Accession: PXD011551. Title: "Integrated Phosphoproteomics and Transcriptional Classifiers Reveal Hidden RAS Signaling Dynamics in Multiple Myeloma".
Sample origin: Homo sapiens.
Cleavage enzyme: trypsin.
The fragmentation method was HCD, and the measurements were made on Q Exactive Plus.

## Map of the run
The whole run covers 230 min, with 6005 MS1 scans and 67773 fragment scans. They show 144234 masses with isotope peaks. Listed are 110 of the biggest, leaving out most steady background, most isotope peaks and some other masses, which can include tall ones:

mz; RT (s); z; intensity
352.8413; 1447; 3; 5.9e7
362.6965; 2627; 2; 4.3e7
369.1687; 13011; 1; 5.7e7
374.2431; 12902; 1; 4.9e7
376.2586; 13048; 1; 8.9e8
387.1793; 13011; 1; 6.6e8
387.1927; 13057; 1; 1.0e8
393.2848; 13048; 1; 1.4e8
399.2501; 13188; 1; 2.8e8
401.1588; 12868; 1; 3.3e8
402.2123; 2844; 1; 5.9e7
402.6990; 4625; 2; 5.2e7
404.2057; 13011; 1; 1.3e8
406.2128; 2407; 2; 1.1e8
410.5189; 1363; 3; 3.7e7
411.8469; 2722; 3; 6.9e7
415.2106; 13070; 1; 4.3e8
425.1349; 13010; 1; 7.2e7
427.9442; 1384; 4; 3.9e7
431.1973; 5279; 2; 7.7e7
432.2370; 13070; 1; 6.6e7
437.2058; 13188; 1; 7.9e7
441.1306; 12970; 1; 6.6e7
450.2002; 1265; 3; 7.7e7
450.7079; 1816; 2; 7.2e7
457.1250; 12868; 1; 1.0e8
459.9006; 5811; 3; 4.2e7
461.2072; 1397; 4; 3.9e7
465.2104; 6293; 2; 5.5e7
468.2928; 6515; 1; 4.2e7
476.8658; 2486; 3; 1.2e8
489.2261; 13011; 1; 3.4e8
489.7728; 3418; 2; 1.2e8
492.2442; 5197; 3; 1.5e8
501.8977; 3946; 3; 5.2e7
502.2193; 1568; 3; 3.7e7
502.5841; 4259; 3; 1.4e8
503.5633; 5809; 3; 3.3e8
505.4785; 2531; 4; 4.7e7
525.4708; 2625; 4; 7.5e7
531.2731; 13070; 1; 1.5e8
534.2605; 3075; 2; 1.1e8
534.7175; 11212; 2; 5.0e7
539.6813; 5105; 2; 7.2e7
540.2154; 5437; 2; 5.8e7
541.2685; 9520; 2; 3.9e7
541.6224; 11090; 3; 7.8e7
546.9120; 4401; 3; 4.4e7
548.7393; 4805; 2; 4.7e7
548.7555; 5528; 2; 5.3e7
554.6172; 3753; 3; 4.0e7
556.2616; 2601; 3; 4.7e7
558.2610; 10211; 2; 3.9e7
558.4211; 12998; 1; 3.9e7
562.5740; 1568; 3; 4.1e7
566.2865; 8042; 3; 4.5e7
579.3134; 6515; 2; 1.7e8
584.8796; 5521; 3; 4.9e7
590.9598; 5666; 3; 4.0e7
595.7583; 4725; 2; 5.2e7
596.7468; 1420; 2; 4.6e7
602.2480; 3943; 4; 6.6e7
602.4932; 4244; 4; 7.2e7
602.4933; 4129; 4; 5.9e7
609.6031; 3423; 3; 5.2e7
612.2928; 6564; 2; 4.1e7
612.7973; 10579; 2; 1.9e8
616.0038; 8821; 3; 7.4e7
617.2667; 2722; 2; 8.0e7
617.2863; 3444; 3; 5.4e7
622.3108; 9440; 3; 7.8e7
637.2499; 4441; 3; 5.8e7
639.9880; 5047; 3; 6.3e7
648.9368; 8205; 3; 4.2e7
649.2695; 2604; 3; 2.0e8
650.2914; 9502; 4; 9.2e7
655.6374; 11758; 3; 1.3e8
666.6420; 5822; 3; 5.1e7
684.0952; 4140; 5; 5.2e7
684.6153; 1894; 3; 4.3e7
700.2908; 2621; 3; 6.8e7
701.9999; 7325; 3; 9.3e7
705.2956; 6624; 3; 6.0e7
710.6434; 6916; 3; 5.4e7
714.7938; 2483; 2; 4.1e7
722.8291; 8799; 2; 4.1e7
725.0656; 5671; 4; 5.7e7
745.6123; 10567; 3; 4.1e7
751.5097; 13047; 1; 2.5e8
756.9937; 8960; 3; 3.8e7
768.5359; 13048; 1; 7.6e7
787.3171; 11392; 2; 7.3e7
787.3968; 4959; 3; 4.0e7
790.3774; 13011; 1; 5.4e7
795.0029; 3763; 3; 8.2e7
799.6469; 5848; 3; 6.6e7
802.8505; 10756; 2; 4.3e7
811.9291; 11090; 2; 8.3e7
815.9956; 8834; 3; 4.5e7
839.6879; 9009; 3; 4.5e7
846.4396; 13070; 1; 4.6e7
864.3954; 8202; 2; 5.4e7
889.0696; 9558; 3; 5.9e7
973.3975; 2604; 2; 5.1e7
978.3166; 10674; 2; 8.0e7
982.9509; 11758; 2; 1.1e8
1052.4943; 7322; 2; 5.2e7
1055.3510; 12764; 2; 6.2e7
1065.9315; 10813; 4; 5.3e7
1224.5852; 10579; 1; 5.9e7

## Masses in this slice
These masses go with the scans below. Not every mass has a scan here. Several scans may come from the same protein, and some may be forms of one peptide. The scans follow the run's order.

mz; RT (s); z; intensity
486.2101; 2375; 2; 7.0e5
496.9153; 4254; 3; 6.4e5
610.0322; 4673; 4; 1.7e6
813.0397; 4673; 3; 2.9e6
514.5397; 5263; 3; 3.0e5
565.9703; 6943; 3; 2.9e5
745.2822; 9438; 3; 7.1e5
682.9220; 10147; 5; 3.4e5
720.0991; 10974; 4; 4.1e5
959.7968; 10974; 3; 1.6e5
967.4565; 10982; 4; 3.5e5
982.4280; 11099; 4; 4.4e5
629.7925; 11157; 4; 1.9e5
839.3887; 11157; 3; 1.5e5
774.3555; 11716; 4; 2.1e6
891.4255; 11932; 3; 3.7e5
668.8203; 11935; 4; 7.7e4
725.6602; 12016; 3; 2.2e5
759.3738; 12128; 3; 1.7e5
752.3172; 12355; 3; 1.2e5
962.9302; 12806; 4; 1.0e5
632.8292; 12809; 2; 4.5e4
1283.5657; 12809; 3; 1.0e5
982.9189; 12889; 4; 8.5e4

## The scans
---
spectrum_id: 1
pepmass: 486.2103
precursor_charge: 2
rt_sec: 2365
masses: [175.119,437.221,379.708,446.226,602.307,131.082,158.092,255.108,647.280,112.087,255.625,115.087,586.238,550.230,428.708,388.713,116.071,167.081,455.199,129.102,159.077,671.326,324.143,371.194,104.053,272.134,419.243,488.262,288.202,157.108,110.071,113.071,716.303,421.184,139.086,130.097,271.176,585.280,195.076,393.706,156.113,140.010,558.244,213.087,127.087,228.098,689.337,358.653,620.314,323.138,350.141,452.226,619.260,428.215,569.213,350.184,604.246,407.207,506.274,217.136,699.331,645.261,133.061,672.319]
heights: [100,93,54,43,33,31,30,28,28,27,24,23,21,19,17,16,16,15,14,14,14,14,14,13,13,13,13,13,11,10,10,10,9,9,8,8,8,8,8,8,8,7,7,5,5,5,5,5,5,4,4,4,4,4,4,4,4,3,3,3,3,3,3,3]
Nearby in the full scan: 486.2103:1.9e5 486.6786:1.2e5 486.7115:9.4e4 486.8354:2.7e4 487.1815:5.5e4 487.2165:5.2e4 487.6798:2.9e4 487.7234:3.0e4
Assignment: DRNS[Phospho]MLR - confident
Fragment annotation: 175.12 y1, 437.22 precursor-H3PO4 2+, 379.71 y6-H3PO4 2+, 602.31 y5-H3PO4, 158.09 y1-NH3, 255.11 b2-NH3, 112.09 imm(R-NH3), 586.24 y4, 455.20 b4-H3PO4, 104.05 imm(M), 272.13 b2, 419.24 y3, 488.26 y4-H3PO4, 288.20 y2, 157.11 y1-H2O, 271.18 y2-NH3, 569.21 y4-NH3

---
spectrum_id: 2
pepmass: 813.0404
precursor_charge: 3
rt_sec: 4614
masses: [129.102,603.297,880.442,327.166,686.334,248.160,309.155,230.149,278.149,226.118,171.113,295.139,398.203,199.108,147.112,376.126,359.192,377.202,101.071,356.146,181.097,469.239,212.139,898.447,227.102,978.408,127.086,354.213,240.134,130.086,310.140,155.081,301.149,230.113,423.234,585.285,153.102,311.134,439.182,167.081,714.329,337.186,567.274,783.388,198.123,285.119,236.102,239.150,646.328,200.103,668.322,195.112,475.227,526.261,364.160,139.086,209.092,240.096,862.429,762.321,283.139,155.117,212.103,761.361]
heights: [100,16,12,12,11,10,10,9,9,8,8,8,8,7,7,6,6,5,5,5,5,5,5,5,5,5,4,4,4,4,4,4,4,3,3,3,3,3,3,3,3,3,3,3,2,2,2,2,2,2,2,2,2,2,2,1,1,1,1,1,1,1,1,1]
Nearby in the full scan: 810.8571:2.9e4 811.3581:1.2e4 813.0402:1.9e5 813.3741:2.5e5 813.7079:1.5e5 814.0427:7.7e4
Assignment: TKPTQAAGPSS[Phospho]PQKPPT[Phospho]PEETK - possible / TKPTQAAGPS[Phospho]SPQKPPT[Phospho]PEETK - unlikely / T[Phospho]KPTQAAGPSSPQKPPT[Phospho]PEETK - unlikely / TKPT[Phospho]QAAGPSSPQKPPT[Phospho]PEETK - unlikely
Fragment annotation (best match): 129.10 y1-H2O, 603.30 y5, 880.44 y8-H3PO4, 327.17 internal PTQ, 686.33 y6-H3PO4, 248.16 y2, 309.16 internal PTQ-H2O, 230.15 b2, 226.12 internal AGP, 398.20 internal PTQA, 147.11 y1, 376.13 internal PPT[Phospho], 359.19 y3-H2O, 377.20 y3, 101.07 imm(Q), 356.15 internal PEE, 469.24 internal PTQAA, 212.14 b2-H2O, 978.41 y8, 354.21 internal PQK, 130.09 y1-NH3, 301.15 internal TQA, 585.29 y5-H2O, 783.39 y7-H3PO4, 200.10 internal AAG, 526.26 internal PTQAAG, 283.14 internal TQA-H2O

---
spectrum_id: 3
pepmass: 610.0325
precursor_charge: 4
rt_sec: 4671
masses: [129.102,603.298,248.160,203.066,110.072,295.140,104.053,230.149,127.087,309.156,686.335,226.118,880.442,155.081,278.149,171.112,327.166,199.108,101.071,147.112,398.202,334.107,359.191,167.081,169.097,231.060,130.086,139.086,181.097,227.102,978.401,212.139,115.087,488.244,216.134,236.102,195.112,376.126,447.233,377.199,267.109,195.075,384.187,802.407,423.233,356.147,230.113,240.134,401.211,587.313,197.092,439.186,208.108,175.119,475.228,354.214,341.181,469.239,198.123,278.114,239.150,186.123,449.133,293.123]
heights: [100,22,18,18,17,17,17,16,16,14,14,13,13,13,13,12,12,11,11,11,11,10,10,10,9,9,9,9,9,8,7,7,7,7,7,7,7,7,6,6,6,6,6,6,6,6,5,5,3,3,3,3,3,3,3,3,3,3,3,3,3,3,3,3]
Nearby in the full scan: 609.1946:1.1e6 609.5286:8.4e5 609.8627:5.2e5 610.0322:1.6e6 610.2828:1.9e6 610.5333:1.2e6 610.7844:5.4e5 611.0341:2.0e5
Assignment: TKPTQAAGPSS[Phospho]PQKPPT[Phospho]PEETK - possible / TKPTQAAGPS[Phospho]SPQKPPT[Phospho]PEETK - unlikely / TKPT[Phospho]QAAGPSSPQKPPT[Phospho]PEETK - unlikely
Fragment annotation (best match): 129.10 y1-H2O, 603.30 y5, 248.16 y2, 230.15 b2, 309.16 internal PTQ-H2O, 686.34 y6-H3PO4, 226.12 internal AGP, 880.44 y8-H3PO4, 327.17 internal PTQ, 101.07 imm(Q), 147.11 y1, 398.20 internal PTQA, 359.19 y3-H2O, 130.09 y1-NH3, 978.40 y8, 212.14 b2-H2O, 488.24 y4-H2O, 376.13 internal PPT[Phospho], 377.20 y3, 354.21 internal PQK, 341.18 b7-NH3 2+, 469.24 internal PTQAA

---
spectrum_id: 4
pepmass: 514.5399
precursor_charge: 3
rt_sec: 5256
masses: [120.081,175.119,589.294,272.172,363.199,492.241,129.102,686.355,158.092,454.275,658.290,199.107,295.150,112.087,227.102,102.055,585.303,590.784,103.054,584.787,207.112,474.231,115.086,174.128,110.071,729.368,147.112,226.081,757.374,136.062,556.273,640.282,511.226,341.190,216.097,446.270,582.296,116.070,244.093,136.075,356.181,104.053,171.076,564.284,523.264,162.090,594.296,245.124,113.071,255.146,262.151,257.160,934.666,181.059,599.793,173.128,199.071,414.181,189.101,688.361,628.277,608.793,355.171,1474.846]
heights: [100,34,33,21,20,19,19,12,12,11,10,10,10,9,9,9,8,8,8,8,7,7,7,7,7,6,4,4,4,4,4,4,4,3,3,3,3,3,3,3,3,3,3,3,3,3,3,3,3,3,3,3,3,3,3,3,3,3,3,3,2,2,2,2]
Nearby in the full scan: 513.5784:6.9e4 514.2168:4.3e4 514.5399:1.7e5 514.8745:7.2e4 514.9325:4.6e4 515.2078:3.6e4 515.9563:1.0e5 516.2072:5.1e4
Assignment: FS[Phospho]SRES[Phospho]VPETSR - possible / FSS[Phospho]RES[Phospho]VPETSR - possible / FS[Phospho]S[Phospho]RESVPETSR - unlikely
Fragment annotation (best match): 120.08 imm(F), 175.12 y1, 589.29 y5, 363.20 y3, 492.24 y4, 158.09 y1-NH3, 199.11 internal PE-CO, 295.15 y5 2+, 112.09 imm(R-NH3), 227.10 internal PE, 102.06 imm(E), 474.23 y4-H2O, 245.12 y2-NH3, 262.15 y2, 688.36 y6

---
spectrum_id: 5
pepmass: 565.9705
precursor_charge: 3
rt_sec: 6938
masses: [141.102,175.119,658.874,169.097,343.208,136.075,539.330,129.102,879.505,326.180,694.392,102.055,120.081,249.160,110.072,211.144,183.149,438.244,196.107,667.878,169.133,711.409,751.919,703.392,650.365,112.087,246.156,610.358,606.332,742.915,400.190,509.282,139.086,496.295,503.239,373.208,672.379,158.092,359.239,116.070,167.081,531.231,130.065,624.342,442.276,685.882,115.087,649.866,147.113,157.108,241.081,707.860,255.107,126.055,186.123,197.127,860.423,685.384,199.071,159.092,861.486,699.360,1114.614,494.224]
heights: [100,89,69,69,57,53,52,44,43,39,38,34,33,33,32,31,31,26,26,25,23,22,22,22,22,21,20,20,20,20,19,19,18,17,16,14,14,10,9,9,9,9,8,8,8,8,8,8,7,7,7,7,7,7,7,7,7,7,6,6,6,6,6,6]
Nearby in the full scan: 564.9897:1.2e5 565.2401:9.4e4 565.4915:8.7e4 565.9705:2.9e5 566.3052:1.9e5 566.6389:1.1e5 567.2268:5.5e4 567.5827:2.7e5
Assignment: LPAPTRT[Phospho]PATAPVPAR - likely / LPAPT[Phospho]RTPATAPVPAR - unlikely
Fragment annotation (best match): 141.10 internal PA-CO, 175.12 y1, 658.87 y13-H3PO4 2+, 169.10 internal PA, 343.21 y3, 539.33 y5, 879.51 y9, 326.18 y3-NH3, 694.39 y7-NH3, 211.14 b2, 183.15 a2, 169.13 internal PV-CO, 711.41 y7, 112.09 imm(R-NH3), 246.16 y2, 742.92 y15-H3PO4 2+, 158.09 y1-NH3, 442.28 y4, 157.11 y1-H2O, 707.86 y13 2+, 197.13 internal PV, 861.49 y9-H2O

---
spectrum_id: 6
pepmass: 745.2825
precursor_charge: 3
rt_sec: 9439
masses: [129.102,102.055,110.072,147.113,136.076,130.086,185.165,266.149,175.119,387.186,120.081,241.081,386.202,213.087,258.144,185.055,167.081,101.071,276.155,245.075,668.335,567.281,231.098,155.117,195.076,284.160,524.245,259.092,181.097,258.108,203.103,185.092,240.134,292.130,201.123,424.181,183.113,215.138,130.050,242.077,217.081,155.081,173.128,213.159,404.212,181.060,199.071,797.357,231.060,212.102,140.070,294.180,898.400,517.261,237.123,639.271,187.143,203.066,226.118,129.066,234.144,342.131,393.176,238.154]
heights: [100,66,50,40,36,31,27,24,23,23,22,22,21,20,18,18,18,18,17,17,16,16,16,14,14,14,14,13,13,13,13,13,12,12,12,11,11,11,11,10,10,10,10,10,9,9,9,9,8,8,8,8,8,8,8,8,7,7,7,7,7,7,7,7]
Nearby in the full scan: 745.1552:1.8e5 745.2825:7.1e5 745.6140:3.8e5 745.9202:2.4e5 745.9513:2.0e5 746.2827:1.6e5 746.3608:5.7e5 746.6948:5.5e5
Assignment: LTS[Phospho]IGS[Phospho]DEDEETETYQEK - possible / LTS[Phospho]IGSDEDEET[Phospho]ETYQEK - unlikely / LTSIGS[Phospho]DEDEET[Phospho]ETYQEK - unlikely
Fragment annotation (best match): 129.10 y1-H2O, 102.06 imm(E), 147.11 y1, 136.08 imm(Y), 130.09 y1-NH3, 387.19 y3-NH3, 386.20 y3-H2O, 258.14 y2-H2O, 101.07 imm(Q), 276.16 y2, 668.34 y5, 567.28 y4, 284.16 b3-H3PO4, 215.14 b2, 404.21 y3, 797.36 y6, 898.40 y7, 187.14 a2, 393.18 internal TYQ

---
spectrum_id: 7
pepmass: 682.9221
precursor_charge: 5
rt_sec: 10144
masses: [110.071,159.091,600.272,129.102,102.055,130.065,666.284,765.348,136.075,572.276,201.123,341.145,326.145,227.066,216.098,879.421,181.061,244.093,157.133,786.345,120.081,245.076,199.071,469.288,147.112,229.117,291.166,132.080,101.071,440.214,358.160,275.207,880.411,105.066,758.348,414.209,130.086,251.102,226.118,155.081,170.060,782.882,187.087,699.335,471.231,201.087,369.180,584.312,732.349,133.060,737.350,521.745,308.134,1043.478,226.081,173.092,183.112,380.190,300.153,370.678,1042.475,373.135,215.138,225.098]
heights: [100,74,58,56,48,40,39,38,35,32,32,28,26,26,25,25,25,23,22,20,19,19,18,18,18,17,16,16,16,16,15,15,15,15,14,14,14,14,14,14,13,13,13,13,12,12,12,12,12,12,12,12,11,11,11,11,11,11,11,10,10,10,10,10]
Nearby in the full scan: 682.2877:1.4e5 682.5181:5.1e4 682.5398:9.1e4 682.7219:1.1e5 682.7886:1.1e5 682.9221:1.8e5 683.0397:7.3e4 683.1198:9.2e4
Assignment: TSHPQDVIEDLS[Phospho]QNSITGEHSQLLDDGHKK as its M+2 isotope - possible / TSHPQDVIEDLSQNS[Phospho]ITGEHSQLLDDGHKK as its M+2 isotope - unlikely / TSHPQDVIEDLSQNSITGEHS[Phospho]QLLDDGHKK as its M+2 isotope - unlikely / TSHPQDVIEDLSQNSIT[Phospho]GEHSQLLDDGHKK as its M+2 isotope - unlikely
Fragment annotation (best match): 110.07 imm(H), 129.10 y1-H2O, 102.06 imm(E), 666.28 b6, 765.35 b7, 341.15 internal PQD, 326.15 b3, 469.29 y4, 147.11 y1, 101.07 imm(Q), 440.21 internal PQDV, 358.16 internal IED, 275.21 y2, 130.09 y1-NH3, 782.88 y14 2+, 699.34 y6, 584.31 y5, 308.13 b3-H2O

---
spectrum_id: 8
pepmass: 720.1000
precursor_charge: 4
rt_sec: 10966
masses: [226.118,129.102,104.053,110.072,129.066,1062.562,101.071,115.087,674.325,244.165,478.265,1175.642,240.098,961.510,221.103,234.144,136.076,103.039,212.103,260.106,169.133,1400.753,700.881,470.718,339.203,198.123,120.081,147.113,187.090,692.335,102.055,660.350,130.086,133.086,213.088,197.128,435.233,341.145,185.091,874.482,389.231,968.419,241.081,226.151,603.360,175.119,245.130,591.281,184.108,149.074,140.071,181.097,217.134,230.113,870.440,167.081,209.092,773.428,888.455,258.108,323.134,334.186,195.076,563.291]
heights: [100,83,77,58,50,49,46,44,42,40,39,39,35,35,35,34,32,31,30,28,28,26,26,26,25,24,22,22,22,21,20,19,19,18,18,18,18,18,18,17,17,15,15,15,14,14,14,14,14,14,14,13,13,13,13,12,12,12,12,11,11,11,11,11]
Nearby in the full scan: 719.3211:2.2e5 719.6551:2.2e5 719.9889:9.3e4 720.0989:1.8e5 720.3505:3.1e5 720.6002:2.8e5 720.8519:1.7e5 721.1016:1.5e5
Assignment: EQTLHT[Phospho]PVMMQTPQLTSTIMREPK - likely / EQT[Phospho]LHTPVMMQTPQLTSTIMREPK - unlikely
Fragment annotation (best match): 129.10 y1-H2O, 104.05 imm(M), 110.07 imm(H), 1062.56 y9, 101.07 imm(Q), 244.17 y2, 1175.64 y10, 240.10 b2-H2O, 961.51 y8, 1400.75 y12, 700.88 y12 2+, 339.20 internal PQL, 147.11 y1, 692.34 b6-H3PO4, 102.06 a1, 660.35 y5, 130.09 y1-NH3, 435.23 y11 3+, 341.15 b3-H2O, 874.48 y7, 968.42 b8-H2O, 241.08 b2-NH3, 591.28 b5-H2O, 230.11 a2, 773.43 y6, 888.46 b8-H3PO4, 258.11 b2

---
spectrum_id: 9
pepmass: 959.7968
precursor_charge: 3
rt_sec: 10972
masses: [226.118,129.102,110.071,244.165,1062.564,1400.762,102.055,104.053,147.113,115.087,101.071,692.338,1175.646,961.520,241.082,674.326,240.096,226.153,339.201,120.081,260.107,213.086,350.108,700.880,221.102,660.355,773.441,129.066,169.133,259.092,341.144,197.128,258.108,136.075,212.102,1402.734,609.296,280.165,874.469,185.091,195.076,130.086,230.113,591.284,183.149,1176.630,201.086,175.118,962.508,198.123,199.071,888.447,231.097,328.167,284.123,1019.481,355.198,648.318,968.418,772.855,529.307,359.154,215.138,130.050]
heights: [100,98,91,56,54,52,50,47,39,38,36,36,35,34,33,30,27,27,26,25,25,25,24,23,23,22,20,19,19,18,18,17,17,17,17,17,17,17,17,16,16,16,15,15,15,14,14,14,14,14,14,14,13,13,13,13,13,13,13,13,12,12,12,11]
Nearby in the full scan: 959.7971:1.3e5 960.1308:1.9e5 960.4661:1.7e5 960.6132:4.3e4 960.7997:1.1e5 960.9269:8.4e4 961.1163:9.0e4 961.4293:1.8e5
Assignment: EQTLHT[Phospho]PVMMQTPQLTSTIMREPK - likely / EQTLHTPVMMQT[Phospho]PQLTSTIMREPK - unlikely
Fragment annotation (best match): 226.12 internal PQ, 129.10 y1-H2O, 110.07 imm(H), 244.17 y2, 1062.56 y9, 1400.76 y12, 102.06 a1, 104.05 imm(M), 147.11 y1, 101.07 imm(Q), 692.34 b6-H3PO4, 1175.65 y10, 961.52 y8, 241.08 b2-NH3, 240.10 b2-H2O, 226.15 y2-H2O, 339.20 internal PQL, 260.11 internal MQ, 700.88 y12 2+, 660.36 y5, 773.44 y6, 169.13 internal PV-CO, 341.14 b3-H2O, 197.13 internal PV, 258.11 b2, 609.30 b5, 874.47 y7, 130.09 y1-NH3, 230.11 a2, 591.28 b5-H2O, 198.12 internal PQ-CO, 888.45 b8-H3PO4, 328.17 internal PVM, 1019.48 b9-H3PO4, 355.20 y3-H2O, 968.42 b8-H2O, 529.31 y4, 359.15 b3, 215.14 internal TL

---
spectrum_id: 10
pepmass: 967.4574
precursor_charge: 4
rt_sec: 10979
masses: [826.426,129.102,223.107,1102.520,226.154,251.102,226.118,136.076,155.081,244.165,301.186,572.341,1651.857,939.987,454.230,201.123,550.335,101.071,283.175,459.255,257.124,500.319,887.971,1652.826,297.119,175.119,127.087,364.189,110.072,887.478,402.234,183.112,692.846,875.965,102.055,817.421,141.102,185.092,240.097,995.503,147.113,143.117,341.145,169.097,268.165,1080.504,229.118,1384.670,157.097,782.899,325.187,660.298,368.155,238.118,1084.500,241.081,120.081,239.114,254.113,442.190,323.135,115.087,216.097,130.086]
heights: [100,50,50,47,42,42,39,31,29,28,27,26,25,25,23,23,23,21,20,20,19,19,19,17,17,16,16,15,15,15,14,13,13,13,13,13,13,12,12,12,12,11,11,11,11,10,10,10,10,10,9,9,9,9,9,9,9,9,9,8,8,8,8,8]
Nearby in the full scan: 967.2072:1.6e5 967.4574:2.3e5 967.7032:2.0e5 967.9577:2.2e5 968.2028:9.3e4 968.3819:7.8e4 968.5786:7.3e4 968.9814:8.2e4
Assignment: SYLSSSAPSSS[Phospho]PAGLDGSQQGAVPGLGPKPGC[Carbamidomethyl]TDLGTGPK as its M+1 isotope - unlikely / SYLSSS[Phospho]APSSSPAGLDGSQQGAVPGLGPKPGC[Carbamidomethyl]TDLGTGPK as its M+1 isotope - unlikely / SYLSSSAPS[Phospho]SSPAGLDGSQQGAVPGLGPKPGC[Carbamidomethyl]TDLGTGPK as its M+1 isotope - unlikely / SYLSS[Phospho]SAPSSSPAGLDGSQQGAVPGLGPKPGC[Carbamidomethyl]TDLGTGPK as its M+1 isotope - unlikely
Fragment annotation (best match): 826.43 y17 2+, 129.10 y1-H2O, 223.11 a2, 1102.52 y11, 226.15 y2-H2O, 251.10 b2, 226.12 internal PAG, 136.08 imm(Y), 155.08 internal PG, 244.17 y2, 301.19 y3, 572.34 y6, 1651.86 y17, 939.99 y20 2+, 454.23 internal PAGLD, 201.12 internal LS, 550.34 internal PGLGPK, 101.07 imm(Q), 283.18 y3-H2O, 459.26 y5, 257.12 internal QQ, 127.09 internal PG-CO, 364.19 b3, 402.23 y4, 183.11 internal LS-H2O, 692.85 y14 2+, 875.97 y18 2+, 817.42 y17-H2O 2+, 141.10 internal AP-CO, 185.09 internal PS, 995.50 y21-NH3 2+, 147.11 y1, 169.10 internal AP, 268.17 internal AVP, 229.12 internal LD, 1384.67 y14, 157.10 internal PS-CO, 325.19 internal GAVP, 1084.50 y11-H2O, 216.10 internal SQ, 130.09 y1-NH3

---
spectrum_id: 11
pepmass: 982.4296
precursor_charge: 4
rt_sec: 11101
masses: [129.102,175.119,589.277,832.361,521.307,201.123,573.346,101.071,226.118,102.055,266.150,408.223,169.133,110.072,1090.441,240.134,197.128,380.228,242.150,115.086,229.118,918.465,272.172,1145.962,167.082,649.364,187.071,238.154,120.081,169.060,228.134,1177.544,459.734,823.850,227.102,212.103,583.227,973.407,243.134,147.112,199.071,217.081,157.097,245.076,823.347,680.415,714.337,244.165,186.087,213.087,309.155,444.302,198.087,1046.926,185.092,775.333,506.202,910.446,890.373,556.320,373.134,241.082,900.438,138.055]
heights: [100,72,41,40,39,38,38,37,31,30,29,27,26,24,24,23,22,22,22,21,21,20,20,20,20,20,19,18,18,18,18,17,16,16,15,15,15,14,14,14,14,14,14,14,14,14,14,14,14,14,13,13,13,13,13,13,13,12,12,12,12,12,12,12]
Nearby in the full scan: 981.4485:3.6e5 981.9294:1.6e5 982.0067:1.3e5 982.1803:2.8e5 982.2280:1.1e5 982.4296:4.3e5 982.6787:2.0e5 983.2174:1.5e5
Assignment: AAS[Phospho]PVLQEDIDIEGVQSEGQDNGAEDSGDTEDELRR as its M+2 isotope - probable
Fragment annotation: 175.12 y1, 589.28 y10 2+, 832.36 y15 2+, 521.31 b6-H3PO4, 573.35 y4, 101.07 imm(Q), 102.06 imm(E), 408.22 b5-H3PO4, 1090.44 y20 2+, 115.09 a2, 918.47 y7, 1145.96 y21-NH3 2+, 649.36 b7-H3PO4, 1177.54 y10, 459.73 y7 2+, 823.85 y15-NH3 2+, 212.10 b3-H3PO4, 973.41 b9-H2O, 823.35 y15-H2O 2+, 309.16 b4-H3PO4, 444.30 y3, 1046.93 y19 2+, 775.33 y14 2+, 506.20 b5, 556.32 y4-NH3, 373.13 internal QED, 900.44 y7-H2O

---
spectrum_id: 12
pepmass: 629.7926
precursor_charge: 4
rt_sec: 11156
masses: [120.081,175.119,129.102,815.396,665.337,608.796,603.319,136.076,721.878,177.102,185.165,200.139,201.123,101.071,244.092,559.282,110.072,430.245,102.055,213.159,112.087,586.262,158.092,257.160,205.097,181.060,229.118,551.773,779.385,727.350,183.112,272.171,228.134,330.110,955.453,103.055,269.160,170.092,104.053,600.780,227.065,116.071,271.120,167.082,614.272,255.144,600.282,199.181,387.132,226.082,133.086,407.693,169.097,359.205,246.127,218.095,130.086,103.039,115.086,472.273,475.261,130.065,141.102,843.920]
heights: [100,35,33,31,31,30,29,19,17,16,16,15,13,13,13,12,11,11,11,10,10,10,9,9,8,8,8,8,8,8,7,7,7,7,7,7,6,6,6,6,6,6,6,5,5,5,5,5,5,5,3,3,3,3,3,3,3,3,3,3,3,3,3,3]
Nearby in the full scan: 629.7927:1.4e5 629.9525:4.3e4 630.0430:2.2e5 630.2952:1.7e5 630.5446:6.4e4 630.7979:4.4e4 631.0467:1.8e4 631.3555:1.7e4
Assignment: AKS[Phospho]MEGFQDLLNMRPDQSNVR - confident
Fragment annotation: 120.08 imm(F), 175.12 y1, 815.40 y7, 665.34 y11 2+, 608.80 y10 2+, 603.32 y5, 721.88 y12 2+, 177.10 internal GF-CO, 200.14 b2, 201.12 internal DL-CO, 101.07 imm(Q), 244.09 internal QD, 102.06 imm(E), 112.09 imm(R-NH3), 586.26 b6-H3PO4, 158.09 y1-NH3, 257.16 y2-NH3, 205.10 internal GF, 229.12 internal DL, 551.77 y9 2+, 779.39 y13 2+, 183.11 b2-NH3, 228.13 internal LN, 269.16 b3-H3PO4, 104.05 imm(M), 475.26 y4

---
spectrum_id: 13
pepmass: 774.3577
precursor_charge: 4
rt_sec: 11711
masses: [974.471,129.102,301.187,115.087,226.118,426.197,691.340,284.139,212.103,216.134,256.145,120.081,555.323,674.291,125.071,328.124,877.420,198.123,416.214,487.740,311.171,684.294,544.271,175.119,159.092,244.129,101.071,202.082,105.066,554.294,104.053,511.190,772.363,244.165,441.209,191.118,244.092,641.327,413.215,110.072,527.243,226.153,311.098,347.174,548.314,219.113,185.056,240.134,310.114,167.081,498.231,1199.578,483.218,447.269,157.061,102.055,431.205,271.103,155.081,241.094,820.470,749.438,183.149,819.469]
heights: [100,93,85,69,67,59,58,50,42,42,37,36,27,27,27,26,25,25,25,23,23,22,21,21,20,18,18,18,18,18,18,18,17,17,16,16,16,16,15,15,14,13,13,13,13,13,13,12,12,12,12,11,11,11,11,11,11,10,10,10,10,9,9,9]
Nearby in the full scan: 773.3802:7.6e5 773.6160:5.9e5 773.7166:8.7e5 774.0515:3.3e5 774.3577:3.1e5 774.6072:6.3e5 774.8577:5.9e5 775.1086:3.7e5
Assignment: SNS[Phospho]GLGGEVSGVMSKPNVDPQPWFQDGPK - likely / SNSGLGGEVS[Phospho]GVMSKPNVDPQPWFQDGPK - unlikely / SNSGLGGEVSGVMS[Phospho]KPNVDPQPWFQDGPK - unlikely
Fragment annotation (best match): 974.47 y8, 129.10 y1-H2O, 301.19 y3, 226.12 internal VSG-H2O, 426.20 internal PNVD, 691.34 y6, 120.08 imm(F), 674.29 internal PWFQD, 328.12 b4-H3PO4, 877.42 y7, 416.21 y4, 487.74 y8 2+, 311.17 internal PNV, 684.29 b8-H3PO4, 544.27 y5, 159.09 imm(W), 244.13 internal VSG, 101.07 imm(Q), 202.08 b2, 104.05 imm(M), 244.17 y2, 441.21 b5-H3PO4, 244.09 internal GGE, 527.24 y5-NH3, 226.15 y2-H2O, 347.17 internal MSK, 185.06 b2-NH3, 498.23 b6-H3PO4, 1199.58 y10, 102.06 imm(E), 431.21 internal PWF, 271.10 b3-H3PO4

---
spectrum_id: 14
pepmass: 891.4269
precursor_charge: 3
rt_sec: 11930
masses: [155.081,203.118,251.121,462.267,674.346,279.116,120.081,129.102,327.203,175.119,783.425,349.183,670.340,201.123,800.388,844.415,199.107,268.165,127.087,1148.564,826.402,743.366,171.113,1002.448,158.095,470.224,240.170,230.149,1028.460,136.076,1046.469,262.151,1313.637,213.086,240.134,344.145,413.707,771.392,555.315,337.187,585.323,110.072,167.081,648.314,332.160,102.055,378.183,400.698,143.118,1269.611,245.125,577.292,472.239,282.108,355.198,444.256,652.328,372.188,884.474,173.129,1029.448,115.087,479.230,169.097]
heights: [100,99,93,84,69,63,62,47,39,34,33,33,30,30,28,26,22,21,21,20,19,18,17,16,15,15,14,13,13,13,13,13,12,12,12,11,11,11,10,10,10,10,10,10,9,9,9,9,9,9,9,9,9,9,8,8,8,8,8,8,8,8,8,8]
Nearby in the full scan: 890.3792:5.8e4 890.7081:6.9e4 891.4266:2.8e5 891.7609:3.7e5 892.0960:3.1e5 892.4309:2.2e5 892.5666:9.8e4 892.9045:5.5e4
Assignment: FMVTPTKIDDIPGLSDTS[Phospho]PDLSSR - confident
Fragment annotation: 155.08 internal PG, 251.12 a2, 462.27 y4, 674.35 y6, 279.12 b2, 120.08 imm(F), 327.20 internal PTK, 175.12 y1, 349.18 y3, 670.34 internal PTKIDD, 201.12 internal VT, 844.42 y8-H3PO4, 199.11 internal TP, 268.17 internal IPG, 127.09 internal PG-CO, 1148.56 b10, 743.37 y7-H3PO4, 171.11 internal GL, 470.22 internal PGLSD, 230.15 internal TK, 1046.47 y10-H3PO4, 262.15 y2, 1313.64 y13-H3PO4, 213.09 internal PD, 344.15 internal IDD, 555.32 internal PTKID, 378.18 b3, 143.12 internal GL-CO, 245.13 y2-NH3, 577.29 y5, 472.24 internal KIDD, 355.20 internal PGLS, 444.26 y4-H2O, 372.19 y7-H3PO4 2+, 173.13 internal VT-CO, 479.23 b4

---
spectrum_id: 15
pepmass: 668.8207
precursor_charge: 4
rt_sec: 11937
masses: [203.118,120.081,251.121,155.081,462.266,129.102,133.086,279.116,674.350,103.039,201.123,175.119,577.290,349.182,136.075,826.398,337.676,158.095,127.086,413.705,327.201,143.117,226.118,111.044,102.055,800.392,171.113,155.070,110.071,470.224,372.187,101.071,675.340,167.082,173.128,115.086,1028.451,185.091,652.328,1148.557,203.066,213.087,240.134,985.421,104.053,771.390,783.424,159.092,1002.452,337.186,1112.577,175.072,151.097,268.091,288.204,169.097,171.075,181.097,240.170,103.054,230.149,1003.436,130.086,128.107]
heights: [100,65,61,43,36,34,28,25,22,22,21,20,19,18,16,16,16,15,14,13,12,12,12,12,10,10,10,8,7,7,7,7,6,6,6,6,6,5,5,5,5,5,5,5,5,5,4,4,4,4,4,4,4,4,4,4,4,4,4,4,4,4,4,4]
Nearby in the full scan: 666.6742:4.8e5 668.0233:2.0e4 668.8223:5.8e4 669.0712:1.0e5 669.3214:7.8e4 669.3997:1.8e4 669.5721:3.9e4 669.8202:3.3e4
The same neutral mass as scan 14, in a different charge state and at about the same time. Shared peaks include scan 14's b2, b10, y1, y3, y4, y5 and y6.
Assignment: FMVTPTKIDDIPGLSDTS[Phospho]PDLSSR - likely / FMVTPTKIDDIPGLS[Phospho]DTSPDLSSR - unlikely
Fragment annotation (best match): 120.08 imm(F), 251.12 a2, 462.27 y4, 279.12 b2, 674.35 y6, 175.12 y1, 577.29 y5, 349.18 y3, 337.68 y6 2+, 158.10 y1-NH3, 327.20 internal PTK, 470.22 internal PGLSD, 372.19 y7-H3PO4 2+, 1148.56 b10, 104.05 imm(M), 771.39 y15-H3PO4 2+

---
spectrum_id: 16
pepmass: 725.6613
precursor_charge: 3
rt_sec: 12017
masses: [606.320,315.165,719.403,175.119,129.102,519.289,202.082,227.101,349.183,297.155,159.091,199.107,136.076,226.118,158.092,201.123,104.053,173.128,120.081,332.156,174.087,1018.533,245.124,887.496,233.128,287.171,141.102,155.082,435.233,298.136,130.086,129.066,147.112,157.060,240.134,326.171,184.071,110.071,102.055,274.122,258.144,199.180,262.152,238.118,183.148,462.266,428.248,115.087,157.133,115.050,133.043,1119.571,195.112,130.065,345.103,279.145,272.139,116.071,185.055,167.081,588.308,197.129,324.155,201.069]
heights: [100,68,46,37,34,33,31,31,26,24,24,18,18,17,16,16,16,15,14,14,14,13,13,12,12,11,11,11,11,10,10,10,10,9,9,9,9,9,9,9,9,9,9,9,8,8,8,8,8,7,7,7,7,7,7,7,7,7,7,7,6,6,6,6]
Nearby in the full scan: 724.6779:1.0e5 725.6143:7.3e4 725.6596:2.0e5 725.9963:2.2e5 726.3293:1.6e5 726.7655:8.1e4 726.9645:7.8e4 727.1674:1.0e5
Assignment: NSLLAGGDDDTMS[Phospho]VISGISSR - confident
Fragment annotation: 606.32 y6, 315.17 b3, 719.40 y7, 175.12 y1, 519.29 y5, 202.08 b2, 349.18 y3, 297.16 b3-H2O, 158.09 y1-NH3, 201.12 internal SL, 104.05 imm(M), 173.13 internal SL-CO, 332.16 y3-NH3, 174.09 a2, 1018.53 y10-H3PO4, 245.12 y2-NH3, 887.50 y9-H3PO4, 287.17 a3, 298.14 b3-NH3, 129.07 internal AG, 240.13 internal ISG-H2O, 184.07 b2-H2O, 258.14 internal ISG, 262.15 y2, 462.27 y4, 428.25 b4, 115.05 internal GG, 1119.57 y11-H3PO4, 345.10 internal GGDD, 185.06 b2-NH3, 588.31 y6-H2O

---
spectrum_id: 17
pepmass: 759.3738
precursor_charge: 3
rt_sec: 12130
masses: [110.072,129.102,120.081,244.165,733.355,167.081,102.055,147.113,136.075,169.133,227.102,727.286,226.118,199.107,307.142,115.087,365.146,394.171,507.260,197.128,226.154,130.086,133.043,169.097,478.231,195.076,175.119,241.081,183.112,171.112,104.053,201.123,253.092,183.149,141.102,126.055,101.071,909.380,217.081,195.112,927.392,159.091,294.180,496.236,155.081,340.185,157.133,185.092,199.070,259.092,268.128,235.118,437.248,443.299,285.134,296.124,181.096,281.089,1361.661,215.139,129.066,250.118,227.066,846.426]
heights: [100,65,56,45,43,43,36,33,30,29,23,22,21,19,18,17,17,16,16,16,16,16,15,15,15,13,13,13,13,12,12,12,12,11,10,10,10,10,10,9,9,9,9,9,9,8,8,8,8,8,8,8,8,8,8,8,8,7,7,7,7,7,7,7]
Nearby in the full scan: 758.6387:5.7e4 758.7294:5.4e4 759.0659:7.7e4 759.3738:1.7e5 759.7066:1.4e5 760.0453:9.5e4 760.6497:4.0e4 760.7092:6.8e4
Assignment: LSPTSLVHPVMS[Phospho]TLPELSC[Carbamidomethyl]K - possible / LS[Phospho]PTSLVHPVMSTLPELSC[Carbamidomethyl]K - unlikely / LSPTSLVHPVMST[Phospho]LPELSC[Carbamidomethyl]K - unlikely / LSPTS[Phospho]LVHPVMSTLPELSC[Carbamidomethyl]K - unlikely
Fragment annotation (best match): 110.07 imm(H), 129.10 y1-H2O, 733.36 y6, 102.06 imm(E), 147.11 y1, 307.14 y2, 394.17 y3, 507.26 y4, 130.09 y1-NH3, 133.04 imm(C(cam)), 183.11 b2-H2O, 104.05 imm(M), 201.12 b2, 340.19 internal LPE, 437.25 internal SLVH

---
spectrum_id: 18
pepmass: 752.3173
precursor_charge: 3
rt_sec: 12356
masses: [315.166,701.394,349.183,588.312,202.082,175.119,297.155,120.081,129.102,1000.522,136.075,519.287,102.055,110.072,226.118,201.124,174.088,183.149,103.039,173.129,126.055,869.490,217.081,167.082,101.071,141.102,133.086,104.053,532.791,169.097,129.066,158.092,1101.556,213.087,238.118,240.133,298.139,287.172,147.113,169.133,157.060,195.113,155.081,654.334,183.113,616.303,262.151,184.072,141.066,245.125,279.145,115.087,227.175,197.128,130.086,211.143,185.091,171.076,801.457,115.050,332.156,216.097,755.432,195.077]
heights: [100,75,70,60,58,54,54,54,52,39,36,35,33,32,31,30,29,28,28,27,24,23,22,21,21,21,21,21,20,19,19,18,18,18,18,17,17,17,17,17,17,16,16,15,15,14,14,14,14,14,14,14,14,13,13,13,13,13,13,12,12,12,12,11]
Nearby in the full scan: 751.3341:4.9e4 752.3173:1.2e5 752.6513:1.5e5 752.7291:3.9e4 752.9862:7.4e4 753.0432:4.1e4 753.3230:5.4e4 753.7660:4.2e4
Relative to scan 16, the neutral mass is about 79.97 Da heavier. The peaks in common include that scan's b2, b3, y1, y2, y3 and y5.
Assignment: NSLLAGGDDDTMS[Phospho]VIS[Phospho]GISSR - likely / NSLLAGGDDDT[Phospho]MSVIS[Phospho]GISSR - unlikely
Fragment annotation (best match): 315.17 b3, 701.39 y7-H3PO4, 349.18 y3, 588.31 y6-H3PO4, 202.08 b2, 175.12 y1, 297.16 b3-H2O, 519.29 y5, 201.12 internal SL, 174.09 a2, 173.13 internal SL-CO, 217.08 internal DT, 101.07 internal AG-CO, 104.05 imm(M), 129.07 internal AG, 158.09 y1-NH3, 298.14 b3-NH3, 287.17 a3, 183.11 internal SL-H2O, 262.15 y2, 184.07 b2-H2O, 245.13 y2-NH3, 227.18 internal LL, 115.05 internal GG, 332.16 y3-NH3

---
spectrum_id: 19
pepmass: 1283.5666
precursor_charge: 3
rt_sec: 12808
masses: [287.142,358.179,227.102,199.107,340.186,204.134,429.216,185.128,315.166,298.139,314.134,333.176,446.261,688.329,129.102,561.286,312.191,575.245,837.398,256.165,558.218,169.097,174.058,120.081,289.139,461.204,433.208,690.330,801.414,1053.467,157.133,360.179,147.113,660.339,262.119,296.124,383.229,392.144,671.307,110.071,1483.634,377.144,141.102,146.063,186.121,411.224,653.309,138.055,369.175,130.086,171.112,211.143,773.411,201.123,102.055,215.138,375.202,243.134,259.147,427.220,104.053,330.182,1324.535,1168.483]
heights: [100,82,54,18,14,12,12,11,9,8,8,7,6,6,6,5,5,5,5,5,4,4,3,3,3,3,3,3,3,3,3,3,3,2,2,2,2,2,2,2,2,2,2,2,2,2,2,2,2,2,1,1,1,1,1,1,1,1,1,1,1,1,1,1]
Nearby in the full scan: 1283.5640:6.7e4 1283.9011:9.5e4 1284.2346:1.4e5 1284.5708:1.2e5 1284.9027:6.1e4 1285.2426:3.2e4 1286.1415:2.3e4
Assignment: [Acetyl]-MIAAPEIPTDFNLLQESETHFS[Phospho]SDTDFEDIEGK - unlikely / [Acetyl]-MIAAPEIPTDFNLLQESETHFSS[Phospho]DTDFEDIEGK - unlikely / [Acetyl]-MIAAPEIPTDFNLLQES[Phospho]ETHFSSDTDFEDIEGK - unlikely / [Acetyl]-MIAAPEIPTDFNLLQESET[Phospho]HFSSDTDFEDIEGK - unlikely
Fragment annotation (best match): 287.14 b2, 358.18 b3, 227.10 internal PE, 199.11 internal PT, 340.19 internal PEI, 204.13 y2, 429.22 b4, 185.13 internal IA, 315.17 y3-H2O, 298.14 internal APE, 314.13 internal PTD, 333.18 y3, 446.26 y4, 688.33 internal PTDFNL, 129.10 y1-H2O, 561.29 y5, 312.19 internal IPT, 575.25 internal PTDFN, 837.40 y7, 256.17 internal IAA, 169.10 internal AP, 174.06 b1, 120.08 imm(F), 461.20 internal PTDF, 690.33 y6, 1053.47 y9, 157.13 internal IA-CO, 147.11 y1, 262.12 internal FN, 296.12 internal PTD-H2O, 392.14 internal DFE, 110.07 imm(H), 377.14 internal DFN, 141.10 internal AP-CO, 146.06 a1, 186.12 y2-H2O, 411.22 internal APEI, 653.31 internal PEIPTD, 369.18 internal AAPE, 130.09 y1-NH3, 171.11 internal PT-CO, 211.14 internal IP, 102.06 imm(E), 215.14 internal EI-CO, 375.20 internal FNL, 243.13 internal EI, 259.15 a2, 427.22 internal IPTD, 104.05 imm(M), 330.18 a3

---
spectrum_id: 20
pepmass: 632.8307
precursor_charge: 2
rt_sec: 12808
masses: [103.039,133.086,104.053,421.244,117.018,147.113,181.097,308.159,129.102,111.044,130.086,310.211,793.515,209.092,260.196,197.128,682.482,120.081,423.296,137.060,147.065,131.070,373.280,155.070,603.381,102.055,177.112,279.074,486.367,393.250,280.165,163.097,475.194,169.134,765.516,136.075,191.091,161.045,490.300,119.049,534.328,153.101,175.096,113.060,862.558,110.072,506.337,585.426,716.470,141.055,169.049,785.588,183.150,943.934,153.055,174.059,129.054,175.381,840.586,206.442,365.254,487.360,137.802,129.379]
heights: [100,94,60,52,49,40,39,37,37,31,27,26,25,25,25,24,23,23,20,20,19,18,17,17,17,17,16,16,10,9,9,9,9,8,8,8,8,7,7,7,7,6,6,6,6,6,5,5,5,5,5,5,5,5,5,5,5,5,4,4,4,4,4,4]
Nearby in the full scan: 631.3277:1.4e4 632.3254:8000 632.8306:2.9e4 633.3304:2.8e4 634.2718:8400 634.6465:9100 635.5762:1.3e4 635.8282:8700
Assignment: [Acetyl]-MMPT[Phospho]PVILLK - probable
Fragment annotation: 104.05 imm(M), 147.11 y1, 129.10 y1-H2O, 130.09 y1-NH3, 260.20 y2, 682.48 y6, 373.28 y3, 486.37 y4, 765.52 y7-H3PO4, 585.43 y5, 174.06 b1

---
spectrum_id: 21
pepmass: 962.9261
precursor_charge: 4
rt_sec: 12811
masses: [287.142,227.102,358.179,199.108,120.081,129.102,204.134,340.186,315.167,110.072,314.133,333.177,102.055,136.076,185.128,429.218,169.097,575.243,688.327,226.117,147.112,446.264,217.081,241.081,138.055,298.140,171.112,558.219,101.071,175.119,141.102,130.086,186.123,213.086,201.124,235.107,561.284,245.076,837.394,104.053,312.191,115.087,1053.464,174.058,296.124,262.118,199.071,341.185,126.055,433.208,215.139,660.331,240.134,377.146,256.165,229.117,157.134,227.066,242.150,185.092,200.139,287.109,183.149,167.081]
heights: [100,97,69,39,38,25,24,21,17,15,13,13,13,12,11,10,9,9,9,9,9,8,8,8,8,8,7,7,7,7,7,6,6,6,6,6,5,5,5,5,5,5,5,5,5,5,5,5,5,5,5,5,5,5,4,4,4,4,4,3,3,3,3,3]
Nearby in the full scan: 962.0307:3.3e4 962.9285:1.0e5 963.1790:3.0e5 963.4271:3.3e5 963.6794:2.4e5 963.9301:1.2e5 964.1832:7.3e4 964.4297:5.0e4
Assignment: [Acetyl]-MIAAPEIPTDFNLLQESETHFS[Phospho]SDTDFEDIEGK - unlikely / [Acetyl]-MIAAPEIPTDFNLLQESETHFSS[Phospho]DTDFEDIEGK - unlikely / [Acetyl]-MIAAPEIPTDFNLLQES[Phospho]ETHFSSDTDFEDIEGK - unlikely / [Acetyl]-MIAAPEIPTDFNLLQESET[Phospho]HFSSDTDFEDIEGK - unlikely
Fragment annotation (best match): 287.14 b2, 227.10 internal PE, 358.18 b3, 199.11 internal PT, 120.08 imm(F), 129.10 y1-H2O, 204.13 y2, 340.19 internal PEI, 315.17 y3-H2O, 110.07 imm(H), 314.13 internal PTD, 333.18 y3, 102.06 imm(E), 185.13 internal IA, 429.22 b4, 169.10 internal AP, 575.24 internal PTDFN, 688.33 internal PTDFNL, 147.11 y1, 446.26 y4, 217.08 internal TD, 298.14 internal APE, 171.11 internal PT-CO, 101.07 imm(Q), 141.10 internal AP-CO, 130.09 y1-NH3, 186.12 y2-H2O, 201.12 internal DI-CO, 561.28 y5, 245.08 internal ED, 837.39 y7, 104.05 imm(M), 312.19 internal IPT, 1053.46 y9, 174.06 b1, 296.12 internal PTD-H2O, 262.12 internal FN, 199.07 internal TD-H2O, 240.13 internal AAP, 377.15 internal DFN, 256.17 internal IAA, 229.12 internal DI, 157.13 internal IA-CO, 227.07 internal ED-H2O, 242.15 internal LQ

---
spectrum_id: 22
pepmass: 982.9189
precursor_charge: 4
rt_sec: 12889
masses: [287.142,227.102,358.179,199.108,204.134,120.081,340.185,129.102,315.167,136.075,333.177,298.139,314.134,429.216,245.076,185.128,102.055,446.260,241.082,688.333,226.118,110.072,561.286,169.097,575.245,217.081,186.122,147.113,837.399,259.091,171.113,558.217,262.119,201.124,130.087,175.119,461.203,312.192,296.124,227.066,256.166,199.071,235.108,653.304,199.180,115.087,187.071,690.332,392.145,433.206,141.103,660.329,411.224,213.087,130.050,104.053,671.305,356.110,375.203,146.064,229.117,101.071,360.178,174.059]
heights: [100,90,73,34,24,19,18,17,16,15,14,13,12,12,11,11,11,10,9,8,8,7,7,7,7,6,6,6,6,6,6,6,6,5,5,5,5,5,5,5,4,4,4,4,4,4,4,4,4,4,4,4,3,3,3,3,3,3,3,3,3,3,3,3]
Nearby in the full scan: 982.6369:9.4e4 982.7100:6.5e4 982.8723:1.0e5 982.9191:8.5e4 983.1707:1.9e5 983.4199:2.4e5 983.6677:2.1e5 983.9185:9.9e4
Assignment: [Acetyl]-MIAAPEIPTDFNLLQESETHFS[Phospho]S[Phospho]DTDFEDIEGK - unlikely / [Acetyl]-MIAAPEIPTDFNLLQES[Phospho]ETHFS[Phospho]SDTDFEDIEGK - unlikely / [Acetyl]-MIAAPEIPTDFNLLQES[Phospho]ETHFSS[Phospho]DTDFEDIEGK - unlikely / [Acetyl]-MIAAPEIPTDFNLLQESETHFSS[Phospho]DT[Phospho]DFEDIEGK - unlikely
Fragment annotation (best match): 287.14 b2, 227.10 internal PE, 358.18 b3, 199.11 internal PT, 204.13 y2, 120.08 imm(F), 340.19 internal PEI, 129.10 y1-H2O, 315.17 y3-H2O, 333.18 y3, 298.14 internal APE, 314.13 internal PTD, 429.22 b4, 245.08 internal ED, 185.13 internal IA, 102.06 imm(E), 446.26 y4, 688.33 internal PTDFNL, 110.07 imm(H), 561.29 y5, 169.10 internal AP, 575.25 internal PTDFN, 217.08 internal TD, 186.12 y2-H2O, 147.11 y1, 837.40 y7, 171.11 internal PT-CO, 262.12 internal FN, 201.12 internal DI-CO, 130.09 y1-NH3, 461.20 internal PTDF, 312.19 internal IPT, 296.12 internal PTD-H2O, 227.07 internal ED-H2O, 256.17 internal IAA, 199.07 internal TD-H2O, 187.07 internal EG, 690.33 y6, 392.15 internal DFE, 141.10 internal AP-CO, 411.22 internal APEI, 104.05 imm(M), 375.20 internal FNL, 146.06 a1, 229.12 internal DI, 101.07 imm(Q), 174.06 b1

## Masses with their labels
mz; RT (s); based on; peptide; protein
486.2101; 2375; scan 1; DRNS[Phospho]MLR; SLC12A6
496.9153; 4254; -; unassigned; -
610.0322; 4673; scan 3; TKPTQAAGPSS[Phospho]PQKPPT[Phospho]PEETK (site uncertain); XRCC1
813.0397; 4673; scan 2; TKPTQAAGPSS[Phospho]PQKPPT[Phospho]PEETK (site uncertain); XRCC1
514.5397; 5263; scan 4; FS[Phospho]SRES[Phospho]VPETSR (site uncertain); SLC12A6
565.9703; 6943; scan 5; LPAPTRT[Phospho]PATAPVPAR (site uncertain); XRCC1
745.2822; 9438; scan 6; LTS[Phospho]IGS[Phospho]DEDEETETYQEK (site uncertain); SLC12A6
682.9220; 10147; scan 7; TSHPQDVIEDLS[Phospho]QNSITGEHSQLLDDGHKK as its M+2 isotope (site uncertain); SLC12A6
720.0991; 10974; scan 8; EQTLHT[Phospho]PVMMQTPQLTSTIMREPK (site uncertain); STAG2
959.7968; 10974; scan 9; EQTLHT[Phospho]PVMMQTPQLTSTIMREPK (site uncertain); STAG2
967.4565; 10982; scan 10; SYLSSSAPSSS[Phospho]PAGLDGSQQGAVPGLGPKPGC[Carbamidomethyl]TDLGTGPK as its M+1 isotope (only a guess); LIMD1, if the peptide is right
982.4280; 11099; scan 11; AAS[Phospho]PVLQEDIDIEGVQSEGQDNGAEDSGDTEDELRR as its M+2 isotope; XRCC1
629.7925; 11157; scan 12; AKS[Phospho]MEGFQDLLNMRPDQSNVR; SLC12A6
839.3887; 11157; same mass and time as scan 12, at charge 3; AKS[Phospho]MEGFQDLLNMRPDQSNVR; SLC12A6
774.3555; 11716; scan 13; SNS[Phospho]GLGGEVSGVMSKPNVDPQPWFQDGPK (site uncertain); LIMD1
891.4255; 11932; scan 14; FMVTPTKIDDIPGLSDTS[Phospho]PDLSSR; SLC12A6
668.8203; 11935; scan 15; FMVTPTKIDDIPGLSDTS[Phospho]PDLSSR (site uncertain); SLC12A6
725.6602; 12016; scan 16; NSLLAGGDDDTMS[Phospho]VISGISSR; STAG2
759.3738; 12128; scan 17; LSPTSLVHPVMS[Phospho]TLPELSC[Carbamidomethyl]K (site uncertain); LIMD1
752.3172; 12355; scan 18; NSLLAGGDDDTMS[Phospho]VIS[Phospho]GISSR (site uncertain); STAG2
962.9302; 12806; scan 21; [Acetyl]-MIAAPEIPTDFNLLQESETHFS[Phospho]SDTDFEDIEGK (only a guess); STAG2, if the peptide is right
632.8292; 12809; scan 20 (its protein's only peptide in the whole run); [Acetyl]-MMPT[Phospho]PVILLK; CCT7 (rests on one peptide)
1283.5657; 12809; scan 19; [Acetyl]-MIAAPEIPTDFNLLQESETHFS[Phospho]SDTDFEDIEGK (site uncertain); STAG2
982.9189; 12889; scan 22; [Acetyl]-MIAAPEIPTDFNLLQESETHFS[Phospho]S[Phospho]DTDFEDIEGK (only a guess); STAG2, if the peptide is right

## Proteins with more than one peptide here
- Scans 1, 4, 6, 7, 12, 14 and 15: 6 peptides of Solute carrier family 12 member 6 (SLC12A6, Q9UHW9). These scans cover residues 15-38, 45-56, 82-111, 1020-1044 and 1062-1082 of its 1150 residues.
- Scans 2, 3, 5 and 11: 3 peptides of DNA repair protein XRCC1 (XRCC1, P18887). These scans cover residues 275-290 and 437-494 of its 633 residues.
- Scans 8, 9, 16, 18 and 19: 3 peptides of Cohesin subunit SA-2 (STAG2, Q8N3U4). These scans cover residues 1-33, 1046-1066 and 1107-1130 of its 1231 residues. Scans 21 and 22 may belong here too.
- Scans 13 and 17: 2 peptides of LIM domain-containing protein 1 (LIMD1, Q9UGP4). These scans cover residues 314-342 and 383-402 of its 676 residues. Scan 10 may belong here too.